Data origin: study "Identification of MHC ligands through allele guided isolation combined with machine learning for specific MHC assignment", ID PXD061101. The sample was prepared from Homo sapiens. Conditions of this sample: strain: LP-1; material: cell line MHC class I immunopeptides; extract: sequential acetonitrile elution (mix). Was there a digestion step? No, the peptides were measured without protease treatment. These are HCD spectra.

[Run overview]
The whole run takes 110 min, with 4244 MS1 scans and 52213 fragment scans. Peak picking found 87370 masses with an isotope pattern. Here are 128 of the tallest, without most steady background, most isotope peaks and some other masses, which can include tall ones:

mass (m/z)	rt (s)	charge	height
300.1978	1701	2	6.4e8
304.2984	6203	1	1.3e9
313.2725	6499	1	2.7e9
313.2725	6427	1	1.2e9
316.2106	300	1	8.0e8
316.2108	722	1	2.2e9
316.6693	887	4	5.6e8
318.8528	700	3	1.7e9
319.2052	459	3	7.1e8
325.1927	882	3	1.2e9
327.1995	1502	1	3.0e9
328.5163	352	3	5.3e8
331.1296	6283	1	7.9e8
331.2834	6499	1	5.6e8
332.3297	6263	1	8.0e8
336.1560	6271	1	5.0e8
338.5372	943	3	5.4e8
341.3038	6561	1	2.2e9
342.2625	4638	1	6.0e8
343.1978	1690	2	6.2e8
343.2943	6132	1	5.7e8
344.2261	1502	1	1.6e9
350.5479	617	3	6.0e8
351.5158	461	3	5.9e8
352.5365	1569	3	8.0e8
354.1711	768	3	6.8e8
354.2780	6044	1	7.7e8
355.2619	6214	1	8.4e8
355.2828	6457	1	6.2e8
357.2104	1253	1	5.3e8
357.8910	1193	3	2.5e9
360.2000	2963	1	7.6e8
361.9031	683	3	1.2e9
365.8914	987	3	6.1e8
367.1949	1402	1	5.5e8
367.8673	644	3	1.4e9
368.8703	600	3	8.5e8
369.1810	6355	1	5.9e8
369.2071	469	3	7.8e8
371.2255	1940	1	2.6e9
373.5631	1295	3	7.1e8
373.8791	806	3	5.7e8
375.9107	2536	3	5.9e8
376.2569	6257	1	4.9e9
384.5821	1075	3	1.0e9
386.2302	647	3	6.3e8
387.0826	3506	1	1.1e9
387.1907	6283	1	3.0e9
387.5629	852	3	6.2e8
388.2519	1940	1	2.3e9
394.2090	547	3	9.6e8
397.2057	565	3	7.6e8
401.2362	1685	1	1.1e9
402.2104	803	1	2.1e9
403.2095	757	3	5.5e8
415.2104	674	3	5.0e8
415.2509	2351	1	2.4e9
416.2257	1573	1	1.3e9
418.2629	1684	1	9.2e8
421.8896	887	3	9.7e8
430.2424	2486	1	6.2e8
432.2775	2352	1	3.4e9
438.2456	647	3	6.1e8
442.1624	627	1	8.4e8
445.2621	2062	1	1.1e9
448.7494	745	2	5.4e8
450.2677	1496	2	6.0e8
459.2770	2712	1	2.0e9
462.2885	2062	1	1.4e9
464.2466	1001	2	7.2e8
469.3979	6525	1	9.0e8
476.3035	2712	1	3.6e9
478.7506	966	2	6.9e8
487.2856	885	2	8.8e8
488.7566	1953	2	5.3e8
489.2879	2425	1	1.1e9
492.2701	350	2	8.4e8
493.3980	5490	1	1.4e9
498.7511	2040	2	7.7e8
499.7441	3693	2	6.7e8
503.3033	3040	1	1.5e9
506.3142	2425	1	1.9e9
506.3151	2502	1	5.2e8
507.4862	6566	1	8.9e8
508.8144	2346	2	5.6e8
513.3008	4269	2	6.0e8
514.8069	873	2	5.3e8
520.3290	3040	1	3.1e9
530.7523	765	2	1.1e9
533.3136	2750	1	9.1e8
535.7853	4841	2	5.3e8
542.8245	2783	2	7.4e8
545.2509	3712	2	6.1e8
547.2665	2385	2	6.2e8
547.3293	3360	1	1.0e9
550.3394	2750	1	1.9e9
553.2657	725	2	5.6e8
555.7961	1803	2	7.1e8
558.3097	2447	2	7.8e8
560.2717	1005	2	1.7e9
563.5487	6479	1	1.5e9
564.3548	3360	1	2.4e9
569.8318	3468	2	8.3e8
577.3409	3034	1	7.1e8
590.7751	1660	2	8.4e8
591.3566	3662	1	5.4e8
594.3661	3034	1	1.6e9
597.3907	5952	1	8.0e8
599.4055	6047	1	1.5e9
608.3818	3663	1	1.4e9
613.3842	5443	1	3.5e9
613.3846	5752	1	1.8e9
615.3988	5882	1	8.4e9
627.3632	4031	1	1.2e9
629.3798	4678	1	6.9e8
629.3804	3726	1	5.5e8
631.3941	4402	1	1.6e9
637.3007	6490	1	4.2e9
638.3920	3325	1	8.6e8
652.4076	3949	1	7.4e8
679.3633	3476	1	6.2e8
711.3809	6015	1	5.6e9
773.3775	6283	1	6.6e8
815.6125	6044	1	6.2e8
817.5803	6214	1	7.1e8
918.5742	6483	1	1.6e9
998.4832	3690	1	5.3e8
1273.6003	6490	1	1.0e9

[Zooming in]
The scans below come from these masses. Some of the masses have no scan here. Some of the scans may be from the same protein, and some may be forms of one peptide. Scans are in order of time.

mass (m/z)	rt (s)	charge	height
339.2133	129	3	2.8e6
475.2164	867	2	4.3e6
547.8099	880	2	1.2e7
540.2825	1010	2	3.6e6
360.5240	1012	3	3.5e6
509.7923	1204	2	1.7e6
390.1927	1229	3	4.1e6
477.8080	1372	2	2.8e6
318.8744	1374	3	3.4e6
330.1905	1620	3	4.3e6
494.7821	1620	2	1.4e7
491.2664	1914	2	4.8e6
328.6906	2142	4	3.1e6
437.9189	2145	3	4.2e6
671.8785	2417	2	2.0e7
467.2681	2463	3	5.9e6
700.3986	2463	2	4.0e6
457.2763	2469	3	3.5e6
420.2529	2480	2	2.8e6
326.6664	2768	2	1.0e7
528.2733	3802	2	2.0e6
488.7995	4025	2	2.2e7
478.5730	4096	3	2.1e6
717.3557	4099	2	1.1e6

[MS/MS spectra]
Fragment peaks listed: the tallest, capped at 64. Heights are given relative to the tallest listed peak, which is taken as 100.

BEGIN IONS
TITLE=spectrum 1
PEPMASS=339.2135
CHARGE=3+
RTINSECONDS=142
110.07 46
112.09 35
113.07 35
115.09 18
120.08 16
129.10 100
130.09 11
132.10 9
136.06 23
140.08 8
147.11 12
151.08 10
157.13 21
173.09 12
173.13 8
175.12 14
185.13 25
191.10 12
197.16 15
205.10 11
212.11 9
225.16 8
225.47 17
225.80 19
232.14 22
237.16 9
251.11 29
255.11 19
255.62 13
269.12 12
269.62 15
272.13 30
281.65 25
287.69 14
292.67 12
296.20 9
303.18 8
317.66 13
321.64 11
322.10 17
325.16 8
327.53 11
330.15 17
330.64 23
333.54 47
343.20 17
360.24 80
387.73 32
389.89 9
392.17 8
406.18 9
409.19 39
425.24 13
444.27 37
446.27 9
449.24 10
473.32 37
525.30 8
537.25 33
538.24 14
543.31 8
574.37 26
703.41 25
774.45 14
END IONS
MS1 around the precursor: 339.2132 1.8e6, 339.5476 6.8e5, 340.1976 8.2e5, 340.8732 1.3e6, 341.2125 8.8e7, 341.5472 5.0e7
Peptide call: KLAETLGRK
Assignment confidence: 0.99
Close rivals: n/a
What each peak is:
147.11: y1
360.24: y3
473.32: y4
237.16: y4²⁺
574.37: y5
287.69: y5²⁺
703.41: y6
774.45: y7
387.73: y7²⁺
444.27: y8²⁺
543.31: b5
129.10: y1-H2O
130.09: y1-NH3
225.16: b2-NH3
296.20: b3-NH3
425.24: b4-NH3
525.30: b5-H2O
333.54: precursor-NH3³⁺
112.09: immonium R-NH3

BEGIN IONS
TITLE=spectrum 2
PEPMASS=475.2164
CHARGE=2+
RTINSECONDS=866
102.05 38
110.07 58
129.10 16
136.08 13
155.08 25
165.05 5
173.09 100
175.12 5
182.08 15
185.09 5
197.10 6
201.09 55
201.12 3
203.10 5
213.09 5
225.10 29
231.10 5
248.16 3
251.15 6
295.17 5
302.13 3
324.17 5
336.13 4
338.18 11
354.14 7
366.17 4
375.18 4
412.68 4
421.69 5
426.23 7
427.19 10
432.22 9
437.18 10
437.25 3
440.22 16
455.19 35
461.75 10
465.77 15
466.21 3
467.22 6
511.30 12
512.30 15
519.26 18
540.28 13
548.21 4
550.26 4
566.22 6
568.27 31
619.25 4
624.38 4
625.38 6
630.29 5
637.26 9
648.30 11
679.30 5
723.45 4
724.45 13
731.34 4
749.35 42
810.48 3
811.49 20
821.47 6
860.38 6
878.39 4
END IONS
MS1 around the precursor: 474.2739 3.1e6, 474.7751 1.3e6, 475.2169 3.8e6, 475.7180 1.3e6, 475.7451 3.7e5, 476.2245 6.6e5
Peptide call: AETESHIY
Assignment confidence: 0.99
Close rivals: n/a
What each peak is:
182.08: y1
295.17: y2
432.22: y3
519.26: y4
648.30: y5
749.35: y6
375.18: y6²⁺
878.39: y7
201.09: b2
302.13: b3
630.29: y5-H2O
731.34: y6-H2O
366.17: y6-H2O²⁺
860.38: y7-H2O
637.26: b6-H2O
173.09: a2
466.21: precursor-H2O²⁺
197.10: int SH-CO
203.10: int ET-CO
213.09: int ET-H2O
225.10: int SH
231.10: int ET
251.15: int HI
336.13: int ESH-H2O
338.18: int SHI
354.14: int ESH
455.19: int TESH
467.22: int ESHI
102.05: immonium E
110.07: immonium H
136.08: immonium Y

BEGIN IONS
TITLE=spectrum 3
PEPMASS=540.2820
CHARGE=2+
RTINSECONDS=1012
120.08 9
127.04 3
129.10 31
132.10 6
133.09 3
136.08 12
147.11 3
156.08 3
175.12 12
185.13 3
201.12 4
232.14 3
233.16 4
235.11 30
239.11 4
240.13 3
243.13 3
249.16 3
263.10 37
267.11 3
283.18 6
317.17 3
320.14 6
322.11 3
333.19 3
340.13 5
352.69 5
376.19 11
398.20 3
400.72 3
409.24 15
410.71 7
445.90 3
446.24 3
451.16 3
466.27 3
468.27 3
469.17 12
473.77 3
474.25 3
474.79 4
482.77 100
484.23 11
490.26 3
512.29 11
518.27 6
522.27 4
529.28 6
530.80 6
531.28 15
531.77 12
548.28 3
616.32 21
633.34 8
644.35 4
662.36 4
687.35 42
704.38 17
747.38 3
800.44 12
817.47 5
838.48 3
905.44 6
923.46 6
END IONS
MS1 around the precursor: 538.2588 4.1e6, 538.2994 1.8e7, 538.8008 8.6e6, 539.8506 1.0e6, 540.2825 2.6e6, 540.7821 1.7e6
Peptide call: DFIASGRTGR
Assignment confidence: 0.99
Close rivals: n/a
What each peak is:
175.12: y1
232.14: y2
333.19: y3
633.34: y6
317.17: y6²⁺
704.38: y7
352.69: y7²⁺
817.47: y8
409.24: y8²⁺
482.77: y9²⁺
263.10: b2
376.19: b3
747.38: b7
905.44: b9
529.28: y5-NH3
616.32: y6-NH3
687.35: y7-NH3
800.44: y8-NH3
400.72: y8-NH3²⁺
473.77: y9-H2O²⁺
474.25: y9-NH3²⁺
235.11: a2
531.28: precursor-H2O²⁺
531.77: precursor-NH3²⁺
185.13: int IA
120.08: immonium F

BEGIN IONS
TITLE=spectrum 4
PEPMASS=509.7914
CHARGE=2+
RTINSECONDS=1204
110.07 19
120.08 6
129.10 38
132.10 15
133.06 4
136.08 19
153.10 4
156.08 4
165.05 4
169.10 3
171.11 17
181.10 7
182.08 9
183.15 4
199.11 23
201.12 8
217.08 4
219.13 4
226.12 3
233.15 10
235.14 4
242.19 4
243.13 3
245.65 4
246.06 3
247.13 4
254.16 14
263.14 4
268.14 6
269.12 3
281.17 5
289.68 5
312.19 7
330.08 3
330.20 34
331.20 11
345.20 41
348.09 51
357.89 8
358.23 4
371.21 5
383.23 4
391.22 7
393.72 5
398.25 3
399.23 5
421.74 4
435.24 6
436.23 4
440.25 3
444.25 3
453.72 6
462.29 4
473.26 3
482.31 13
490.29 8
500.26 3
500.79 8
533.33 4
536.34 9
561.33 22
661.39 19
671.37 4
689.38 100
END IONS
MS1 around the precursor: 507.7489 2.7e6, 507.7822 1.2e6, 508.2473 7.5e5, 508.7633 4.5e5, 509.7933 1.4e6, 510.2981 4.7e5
Peptide call: RPHVAQPTL
Assignment confidence: 0.99
Close rivals: n/a
What each peak is:
132.10: y1
233.15: y2
330.20: y3
254.16: b2
391.22: b3
490.29: b4
245.65: b4²⁺
561.33: b5
281.17: b5²⁺
689.38: b6
345.20: b6²⁺
393.72: b7²⁺
444.25: b8²⁺
312.19: y3-H2O
440.25: y4-H2O
473.26: b4-NH3
671.37: b6-H2O
435.24: b8-H2O²⁺
462.29: a4
533.33: a5
661.39: a6
500.79: precursor-H2O²⁺
171.11: int VA
181.10: int PT-H2O
199.11: int PT
226.12: int QP
436.23: int HVAQ
110.07: immonium H

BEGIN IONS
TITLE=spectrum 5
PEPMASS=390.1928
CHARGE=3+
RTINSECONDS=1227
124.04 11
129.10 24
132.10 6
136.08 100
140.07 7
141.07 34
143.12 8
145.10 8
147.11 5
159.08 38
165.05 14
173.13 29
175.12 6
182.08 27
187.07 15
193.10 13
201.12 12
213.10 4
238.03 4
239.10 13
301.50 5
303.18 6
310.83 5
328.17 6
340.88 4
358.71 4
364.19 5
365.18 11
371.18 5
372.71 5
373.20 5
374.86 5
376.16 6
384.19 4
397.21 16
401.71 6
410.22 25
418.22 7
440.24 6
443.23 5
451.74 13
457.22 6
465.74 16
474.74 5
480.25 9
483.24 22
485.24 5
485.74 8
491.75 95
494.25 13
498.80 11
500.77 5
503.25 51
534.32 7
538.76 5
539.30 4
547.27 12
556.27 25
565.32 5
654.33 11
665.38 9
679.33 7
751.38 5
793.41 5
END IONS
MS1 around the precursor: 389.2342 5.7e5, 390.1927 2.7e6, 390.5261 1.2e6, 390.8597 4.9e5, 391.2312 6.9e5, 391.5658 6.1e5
Peptide call: GEFRFRHGY
Assignment confidence: 0.99
Close rivals: n/a
What each peak is:
182.08: y1
239.10: y2
376.16: y3
679.33: y5
418.22: y6²⁺
491.75: y7²⁺
328.17: y7³⁺
556.27: y8²⁺
371.18: y8³⁺
187.07: b2
793.41: b6
397.21: b6²⁺
465.74: b7²⁺
494.25: b8²⁺
483.24: y7-NH3²⁺
547.27: y8-H2O²⁺
457.22: b7-NH3²⁺
485.24: b8-H2O²⁺
485.74: b8-NH3²⁺
159.08: a2
384.19: precursor-H2O³⁺
136.08: immonium Y

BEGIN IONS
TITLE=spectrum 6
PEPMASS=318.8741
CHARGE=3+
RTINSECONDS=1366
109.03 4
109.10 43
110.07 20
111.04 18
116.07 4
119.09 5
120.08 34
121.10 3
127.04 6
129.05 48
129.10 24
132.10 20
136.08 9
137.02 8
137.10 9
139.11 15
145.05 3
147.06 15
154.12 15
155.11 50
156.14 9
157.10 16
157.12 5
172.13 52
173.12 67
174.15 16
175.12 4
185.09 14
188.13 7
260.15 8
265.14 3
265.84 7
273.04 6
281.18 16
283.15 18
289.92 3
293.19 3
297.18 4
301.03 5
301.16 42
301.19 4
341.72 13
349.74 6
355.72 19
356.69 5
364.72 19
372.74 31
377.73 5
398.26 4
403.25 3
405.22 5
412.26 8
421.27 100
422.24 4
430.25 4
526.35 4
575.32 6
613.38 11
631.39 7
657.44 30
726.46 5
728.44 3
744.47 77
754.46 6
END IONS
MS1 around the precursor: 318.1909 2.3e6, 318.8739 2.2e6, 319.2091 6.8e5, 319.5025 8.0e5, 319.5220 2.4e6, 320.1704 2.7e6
Peptide call: IPSGKRALI
Assignment confidence: 0.99
Close rivals: n/a
What each peak is:
132.10: y1
657.44: y6
744.47: y7
372.74: y7²⁺
421.27: y8²⁺
281.18: y8³⁺
355.72: b7²⁺
412.26: b8²⁺
726.46: y7-H2O
403.25: b8-H2O²⁺

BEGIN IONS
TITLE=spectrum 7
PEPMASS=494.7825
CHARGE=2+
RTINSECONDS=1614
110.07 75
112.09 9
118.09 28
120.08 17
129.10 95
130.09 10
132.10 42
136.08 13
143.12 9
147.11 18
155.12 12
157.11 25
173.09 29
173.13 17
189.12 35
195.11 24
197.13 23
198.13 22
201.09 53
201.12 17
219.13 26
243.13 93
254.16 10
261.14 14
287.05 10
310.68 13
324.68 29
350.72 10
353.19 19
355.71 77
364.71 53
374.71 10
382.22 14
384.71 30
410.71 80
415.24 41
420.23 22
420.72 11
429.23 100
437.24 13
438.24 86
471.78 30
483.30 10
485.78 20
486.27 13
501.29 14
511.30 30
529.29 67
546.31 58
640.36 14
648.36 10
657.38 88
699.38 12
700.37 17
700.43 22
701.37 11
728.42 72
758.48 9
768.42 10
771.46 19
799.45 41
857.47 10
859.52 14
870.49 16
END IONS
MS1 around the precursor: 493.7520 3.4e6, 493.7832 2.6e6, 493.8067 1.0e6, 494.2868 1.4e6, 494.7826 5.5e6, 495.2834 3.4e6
Peptide call: RPGAFKAEL
Assignment confidence: 0.99
Close rivals: n/a
What each peak is:
132.10: y1
261.14: y2
254.16: b2
382.22: b4
529.29: b5
657.38: b6
728.42: b7
364.71: b7²⁺
857.47: b8
429.23: b8²⁺
243.13: y2-H2O
640.36: b6-NH3
355.71: b7-H2O²⁺
420.23: b8-H2O²⁺
420.72: b8-NH3²⁺
501.29: a5
700.43: a7
485.78: precursor-H2O²⁺
486.27: precursor-NH3²⁺
112.09: immonium R-NH3
120.08: immonium F

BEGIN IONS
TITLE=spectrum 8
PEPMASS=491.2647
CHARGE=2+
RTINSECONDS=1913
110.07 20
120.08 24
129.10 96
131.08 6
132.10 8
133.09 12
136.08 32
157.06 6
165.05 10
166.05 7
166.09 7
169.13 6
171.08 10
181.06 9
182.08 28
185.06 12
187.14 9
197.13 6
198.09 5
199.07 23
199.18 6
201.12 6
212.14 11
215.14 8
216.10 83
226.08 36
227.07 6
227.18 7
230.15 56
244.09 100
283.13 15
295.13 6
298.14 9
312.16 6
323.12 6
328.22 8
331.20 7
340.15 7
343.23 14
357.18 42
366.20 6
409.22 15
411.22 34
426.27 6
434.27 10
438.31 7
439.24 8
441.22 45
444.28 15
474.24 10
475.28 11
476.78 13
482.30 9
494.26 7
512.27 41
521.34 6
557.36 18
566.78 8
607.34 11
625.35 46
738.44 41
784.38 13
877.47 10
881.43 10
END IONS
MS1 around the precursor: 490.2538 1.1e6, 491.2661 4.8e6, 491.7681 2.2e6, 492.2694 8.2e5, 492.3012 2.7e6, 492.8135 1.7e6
Peptide call: NELLTKTY
Assignment confidence: 0.99
Close rivals: n/a
What each peak is:
182.08: y1
283.13: y2
411.22: y3
512.27: y4
625.35: y5
738.44: y6
244.09: b2
357.18: b3
494.26: y4-H2O
607.34: y5-H2O
226.08: b2-H2O
227.07: b2-NH3
340.15: b3-NH3
216.10: a2
187.14: int LT-CO
197.13: int LT-H2O
199.18: int LL-CO
212.14: int TK-H2O
215.14: int LT
227.18: int LL
230.15: int TK
328.22: int LLT
331.20: int TKT
343.23: int LTK
444.28: int LTKT
136.08: immonium Y

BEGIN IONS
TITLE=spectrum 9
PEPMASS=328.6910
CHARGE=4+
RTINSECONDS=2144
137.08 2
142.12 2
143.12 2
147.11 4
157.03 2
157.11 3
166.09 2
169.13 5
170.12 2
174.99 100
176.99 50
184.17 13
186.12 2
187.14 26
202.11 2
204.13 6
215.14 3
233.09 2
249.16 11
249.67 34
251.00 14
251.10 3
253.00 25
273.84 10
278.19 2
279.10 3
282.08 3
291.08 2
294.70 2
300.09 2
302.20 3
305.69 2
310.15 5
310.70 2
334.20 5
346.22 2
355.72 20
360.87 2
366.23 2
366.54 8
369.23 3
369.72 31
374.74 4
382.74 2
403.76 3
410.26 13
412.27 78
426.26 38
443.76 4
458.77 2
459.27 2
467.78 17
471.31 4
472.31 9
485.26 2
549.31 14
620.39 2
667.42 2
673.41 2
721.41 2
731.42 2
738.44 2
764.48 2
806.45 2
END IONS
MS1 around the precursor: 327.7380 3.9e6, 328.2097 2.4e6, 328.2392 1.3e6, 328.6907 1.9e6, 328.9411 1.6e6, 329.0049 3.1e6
Peptide call: TIYDAKRFIGK
Assignment confidence: 0.99
Close rivals: n/a
What each peak is:
147.11: y1
204.13: y2
620.39: y5
310.70: y5²⁺
374.74: y6²⁺
410.26: y7²⁺
273.84: y7³⁺
467.78: y8²⁺
549.31: y9²⁺
366.54: y9³⁺
215.14: b2
186.12: y2-H2O
366.23: y6-NH3²⁺
458.77: y8-H2O²⁺
459.27: y8-NH3²⁺
187.14: a2

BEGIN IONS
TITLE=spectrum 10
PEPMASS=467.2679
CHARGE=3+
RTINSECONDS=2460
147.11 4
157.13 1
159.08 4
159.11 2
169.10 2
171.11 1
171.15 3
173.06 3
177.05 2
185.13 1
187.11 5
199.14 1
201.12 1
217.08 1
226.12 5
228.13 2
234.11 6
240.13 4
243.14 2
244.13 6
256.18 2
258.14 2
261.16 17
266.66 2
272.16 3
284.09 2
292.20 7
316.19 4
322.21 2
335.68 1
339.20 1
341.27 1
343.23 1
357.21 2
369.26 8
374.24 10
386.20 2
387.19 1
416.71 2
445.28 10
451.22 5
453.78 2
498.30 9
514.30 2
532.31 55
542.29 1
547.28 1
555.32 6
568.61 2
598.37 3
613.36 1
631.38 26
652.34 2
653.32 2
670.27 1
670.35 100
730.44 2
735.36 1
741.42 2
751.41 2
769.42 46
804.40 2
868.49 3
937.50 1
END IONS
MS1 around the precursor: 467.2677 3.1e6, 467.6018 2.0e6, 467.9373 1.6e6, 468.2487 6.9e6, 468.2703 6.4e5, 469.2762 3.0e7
Peptide call: RVIEGDVVSALNK
Assignment confidence: 0.99
Close rivals: n/a
What each peak is:
147.11: y1
261.16: y2
374.24: y3
445.28: y4
532.31: y5
266.66: y5²⁺
631.38: y6
316.19: y6²⁺
730.44: y7
256.18: b2
369.26: b3
498.30: b4
555.32: b5
670.35: b6
335.68: b6²⁺
769.42: b7
868.49: b8
243.14: y2-H2O
244.13: y2-NH3
357.21: y3-NH3
514.30: y5-H2O
258.14: y5-NH3²⁺
613.36: y6-H2O
652.34: b6-H2O
653.32: b6-NH3
751.41: b7-H2O
937.50: b9-H2O
341.27: a3
741.42: a7
157.13: int AL-CO
159.08: int SA
159.11: int VS-CO
169.10: int VS-H2O
171.15: int VV-CO
173.06: int GD
185.13: int AL
187.11: int VS
199.14: int VV
228.13: int LN
272.16: int SAL
386.20: int SALN

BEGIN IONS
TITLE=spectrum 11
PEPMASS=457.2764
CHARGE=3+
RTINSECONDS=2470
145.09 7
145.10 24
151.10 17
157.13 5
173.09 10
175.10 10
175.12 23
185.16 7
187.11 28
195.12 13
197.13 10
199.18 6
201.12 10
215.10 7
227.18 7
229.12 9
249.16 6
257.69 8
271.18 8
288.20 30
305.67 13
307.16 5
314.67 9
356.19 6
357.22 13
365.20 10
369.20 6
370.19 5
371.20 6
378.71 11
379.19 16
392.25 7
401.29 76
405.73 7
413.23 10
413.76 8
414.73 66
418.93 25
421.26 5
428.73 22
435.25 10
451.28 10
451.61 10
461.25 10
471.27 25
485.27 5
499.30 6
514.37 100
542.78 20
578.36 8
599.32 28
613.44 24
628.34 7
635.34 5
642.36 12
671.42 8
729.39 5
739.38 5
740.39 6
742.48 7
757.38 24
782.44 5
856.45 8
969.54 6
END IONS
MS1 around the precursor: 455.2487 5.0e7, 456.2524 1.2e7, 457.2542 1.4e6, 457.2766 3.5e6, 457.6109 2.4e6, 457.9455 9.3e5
Peptide call: DVRKEEVLILR
Assignment confidence: 0.99
Close rivals: n/a
What each peak is:
175.12: y1
288.20: y2
401.29: y3
514.37: y4
257.69: y4²⁺
613.44: y5
742.48: y6
578.36: y9²⁺
418.93: y10³⁺
215.10: b2
371.20: b3
499.30: b4
628.34: b5
314.67: b5²⁺
757.38: b6
379.19: b6²⁺
856.45: b7
428.73: b7²⁺
969.54: b8
485.27: b8²⁺
271.18: y2-NH3
305.67: b5-H2O²⁺
739.38: b6-H2O
370.19: b6-H2O²⁺
187.11: a2
729.39: a6
451.28: precursor-H2O³⁺
451.61: precursor-NH3³⁺
199.18: int LI-CO
201.12: int EV-CO
227.18: int LI
229.12: int EV

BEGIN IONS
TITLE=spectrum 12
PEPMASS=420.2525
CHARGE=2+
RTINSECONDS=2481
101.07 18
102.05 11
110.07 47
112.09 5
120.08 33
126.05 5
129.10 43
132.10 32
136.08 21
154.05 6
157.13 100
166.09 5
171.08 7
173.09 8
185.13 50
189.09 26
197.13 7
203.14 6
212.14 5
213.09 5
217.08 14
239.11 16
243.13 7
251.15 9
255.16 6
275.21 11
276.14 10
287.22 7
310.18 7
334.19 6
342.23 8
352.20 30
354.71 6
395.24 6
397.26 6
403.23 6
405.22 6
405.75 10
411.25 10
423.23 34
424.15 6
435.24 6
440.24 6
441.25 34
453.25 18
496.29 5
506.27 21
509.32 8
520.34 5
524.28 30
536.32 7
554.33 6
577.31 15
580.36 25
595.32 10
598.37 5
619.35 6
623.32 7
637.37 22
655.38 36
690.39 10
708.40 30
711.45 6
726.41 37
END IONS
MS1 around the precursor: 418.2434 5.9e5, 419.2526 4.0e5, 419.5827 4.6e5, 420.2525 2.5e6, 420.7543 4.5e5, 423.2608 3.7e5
Peptide call: LATLHTAL
Assignment confidence: 0.99
Close rivals: n/a
What each peak is:
132.10: y1
203.14: y2
441.25: y4
554.33: y5
655.38: y6
726.41: y7
185.13: b2
536.32: b5
637.37: b6
708.40: b7
354.71: b7²⁺
423.23: y4-H2O
619.35: b6-H2O
310.18: b6-H2O²⁺
690.39: b7-H2O
157.13: a2
411.25: precursor-H2O²⁺
173.09: int AT
239.11: int HT
251.15: int LH
334.19: int TLH-H2O
352.20: int TLH
453.25: int TLHT
110.07: immonium H

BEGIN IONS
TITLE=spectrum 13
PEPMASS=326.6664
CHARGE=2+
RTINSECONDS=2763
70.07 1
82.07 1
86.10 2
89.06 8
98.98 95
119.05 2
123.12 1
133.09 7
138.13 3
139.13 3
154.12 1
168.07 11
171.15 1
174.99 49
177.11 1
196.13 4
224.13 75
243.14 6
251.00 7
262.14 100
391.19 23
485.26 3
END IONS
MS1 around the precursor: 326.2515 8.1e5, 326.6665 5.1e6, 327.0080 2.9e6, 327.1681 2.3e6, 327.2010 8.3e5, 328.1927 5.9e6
Peptide call: none found

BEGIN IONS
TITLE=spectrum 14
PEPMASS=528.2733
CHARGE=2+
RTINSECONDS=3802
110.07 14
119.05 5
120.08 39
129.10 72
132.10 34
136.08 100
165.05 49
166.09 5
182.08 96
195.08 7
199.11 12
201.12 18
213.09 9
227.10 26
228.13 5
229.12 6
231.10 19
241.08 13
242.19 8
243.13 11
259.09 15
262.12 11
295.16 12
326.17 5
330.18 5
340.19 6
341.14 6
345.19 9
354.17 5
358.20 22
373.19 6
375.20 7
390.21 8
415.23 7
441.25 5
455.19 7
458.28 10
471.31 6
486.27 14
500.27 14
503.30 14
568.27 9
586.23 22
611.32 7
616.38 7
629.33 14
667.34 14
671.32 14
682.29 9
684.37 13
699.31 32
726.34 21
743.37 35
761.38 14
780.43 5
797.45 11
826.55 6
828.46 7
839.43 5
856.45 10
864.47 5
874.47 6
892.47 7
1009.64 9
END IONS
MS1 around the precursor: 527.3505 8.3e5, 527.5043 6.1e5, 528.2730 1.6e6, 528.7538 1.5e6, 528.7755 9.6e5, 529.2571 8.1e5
Peptide call: EEIKFNLY
Assignment confidence: 0.99
Close rivals: n/a
What each peak is:
182.08: y1
295.16: y2
684.37: y5
797.45: y6
259.09: b2
500.27: b4
761.38: b6
874.47: b7
667.34: y5-NH3
780.43: y6-NH3
241.08: b2-H2O
354.17: b3-H2O
629.33: b5-H2O
743.37: b6-H2O
856.45: b7-H2O
231.10: a2
228.13: int NL
242.19: int IK
243.13: int EI
262.12: int FN
375.20: int FNL
390.21: int KFN
503.30: int IKFN
120.08: immonium F
136.08: immonium Y

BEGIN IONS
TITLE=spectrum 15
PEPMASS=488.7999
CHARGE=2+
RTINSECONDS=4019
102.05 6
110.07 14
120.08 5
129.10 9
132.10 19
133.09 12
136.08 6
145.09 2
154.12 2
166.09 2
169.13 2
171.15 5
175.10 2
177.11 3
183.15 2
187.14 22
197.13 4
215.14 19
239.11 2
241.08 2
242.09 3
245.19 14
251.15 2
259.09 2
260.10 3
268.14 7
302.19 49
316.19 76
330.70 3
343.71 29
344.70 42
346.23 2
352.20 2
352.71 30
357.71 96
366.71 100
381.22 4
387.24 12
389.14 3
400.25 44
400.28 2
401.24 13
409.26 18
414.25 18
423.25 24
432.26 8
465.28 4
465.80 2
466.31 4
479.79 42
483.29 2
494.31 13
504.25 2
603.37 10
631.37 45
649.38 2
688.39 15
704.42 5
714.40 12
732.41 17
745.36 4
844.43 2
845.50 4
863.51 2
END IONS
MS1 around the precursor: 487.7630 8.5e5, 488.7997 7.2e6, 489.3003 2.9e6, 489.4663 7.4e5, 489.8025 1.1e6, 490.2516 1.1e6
Peptide call: (pyro)-QRILHTLL
Assignment confidence: 0.99
Close rivals: n/a
What each peak is:
132.10: y1
245.19: y2
346.23: y3
483.29: y4
268.14: b2
381.22: b3
494.31: b4
631.37: b5
316.19: b5²⁺
732.41: b6
366.71: b6²⁺
845.50: b7
423.25: b7²⁺
465.28: y4-H2O
714.40: b6-H2O
357.71: b6-H2O²⁺
414.25: b7-H2O²⁺
466.31: a4
603.37: a5
704.42: a6
479.79: precursor-H2O²⁺
187.14: int TL-CO
197.13: int TL-H2O
215.14: int TL
239.11: int HT
251.15: int LH
352.20: int LHT
110.07: immonium H

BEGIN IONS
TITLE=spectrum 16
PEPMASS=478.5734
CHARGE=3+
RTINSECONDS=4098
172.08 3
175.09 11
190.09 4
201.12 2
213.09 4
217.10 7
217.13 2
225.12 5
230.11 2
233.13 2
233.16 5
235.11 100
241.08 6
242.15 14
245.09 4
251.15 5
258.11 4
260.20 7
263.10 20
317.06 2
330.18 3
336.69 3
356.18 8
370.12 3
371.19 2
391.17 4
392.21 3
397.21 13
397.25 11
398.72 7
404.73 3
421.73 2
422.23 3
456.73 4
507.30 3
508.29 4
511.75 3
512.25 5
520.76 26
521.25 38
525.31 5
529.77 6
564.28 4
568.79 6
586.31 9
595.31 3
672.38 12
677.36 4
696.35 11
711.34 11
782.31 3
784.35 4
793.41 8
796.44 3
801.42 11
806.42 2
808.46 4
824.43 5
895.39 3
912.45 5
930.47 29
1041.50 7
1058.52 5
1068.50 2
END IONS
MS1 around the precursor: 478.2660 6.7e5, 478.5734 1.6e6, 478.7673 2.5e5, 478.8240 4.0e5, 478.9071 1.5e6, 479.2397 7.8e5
Peptide call: DFIQEEFQHLK
Assignment confidence: 0.99
Close rivals: n/a
What each peak is:
260.20: y2
397.25: y3
525.31: y4
672.38: y5
336.69: y5²⁺
801.42: y6
930.47: y7
1058.52: y8
529.77: y8²⁺
586.31: y9²⁺
263.10: b2
507.30: y4-H2O
508.29: y4-NH3
392.21: y6-H2O²⁺
912.45: y7-H2O
456.73: y7-H2O²⁺
1041.50: y8-NH3
520.76: y8-H2O²⁺
521.25: y8-NH3²⁺
245.09: b2-H2O
235.11: a2
230.11: int QE-CO
242.15: int IQ
251.15: int HL
258.11: int QE
371.19: int IQE

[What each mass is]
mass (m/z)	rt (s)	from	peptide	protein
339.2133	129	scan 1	KLAETLGRK	LIMS1
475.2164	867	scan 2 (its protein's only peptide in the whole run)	AETESHIY	CYB561D2 (rests on one peptide)
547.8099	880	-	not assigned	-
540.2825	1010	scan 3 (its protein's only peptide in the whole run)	DFIASGRTGR	PKIA (rests on one peptide)
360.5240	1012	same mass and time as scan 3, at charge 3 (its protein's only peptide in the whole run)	DFIASGRTGR	PKIA (rests on one peptide)
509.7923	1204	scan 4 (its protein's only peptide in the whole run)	RPHVAQPTL	SETMAR (rests on one peptide)
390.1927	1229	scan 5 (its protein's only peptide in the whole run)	GEFRFRHGY	RIOK1 (rests on one peptide)
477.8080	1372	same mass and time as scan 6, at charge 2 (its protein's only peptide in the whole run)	IPSGKRALI	ABI1 (rests on one peptide)
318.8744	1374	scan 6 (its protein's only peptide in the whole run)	IPSGKRALI	ABI1 (rests on one peptide)
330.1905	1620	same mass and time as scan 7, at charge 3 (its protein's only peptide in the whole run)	RPGAFKAEL	MYDGF (rests on one peptide)
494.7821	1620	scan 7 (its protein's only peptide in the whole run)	RPGAFKAEL	MYDGF (rests on one peptide)
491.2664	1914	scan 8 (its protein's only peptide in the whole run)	NELLTKTY	NAP1L2 (rests on one peptide)
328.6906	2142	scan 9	TIYDAKRFIGK	HSPA13
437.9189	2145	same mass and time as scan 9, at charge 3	TIYDAKRFIGK	HSPA13
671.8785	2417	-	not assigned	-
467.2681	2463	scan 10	RVIEGDVVSALNK	LIMS1
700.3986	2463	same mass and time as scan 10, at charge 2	RVIEGDVVSALNK	LIMS1
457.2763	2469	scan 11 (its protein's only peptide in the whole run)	DVRKEEVLILR	MYO5A (rests on one peptide)
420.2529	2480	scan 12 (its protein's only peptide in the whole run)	LATLHTAL	ZNF335 (rests on one peptide)
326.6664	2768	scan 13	not assigned	-
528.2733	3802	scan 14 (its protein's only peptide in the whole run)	EEIKFNLY	IFT81 (rests on one peptide)
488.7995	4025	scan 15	(pyro)-QRILHTLL	NUP93
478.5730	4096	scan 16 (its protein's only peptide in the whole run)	DFIQEEFQHLK	TAFAZZIN (rests on one peptide)
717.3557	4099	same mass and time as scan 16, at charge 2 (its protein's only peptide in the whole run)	DFIQEEFQHLK	TAFAZZIN (rests on one peptide)

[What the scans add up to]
- Scans 1 and 10: 2 peptides of LIM and senescent cell antigen-like-containing domain protein 1 (LIMS1, P48059). These scans cover residues 257-269 and 317-325 of its 325 residues.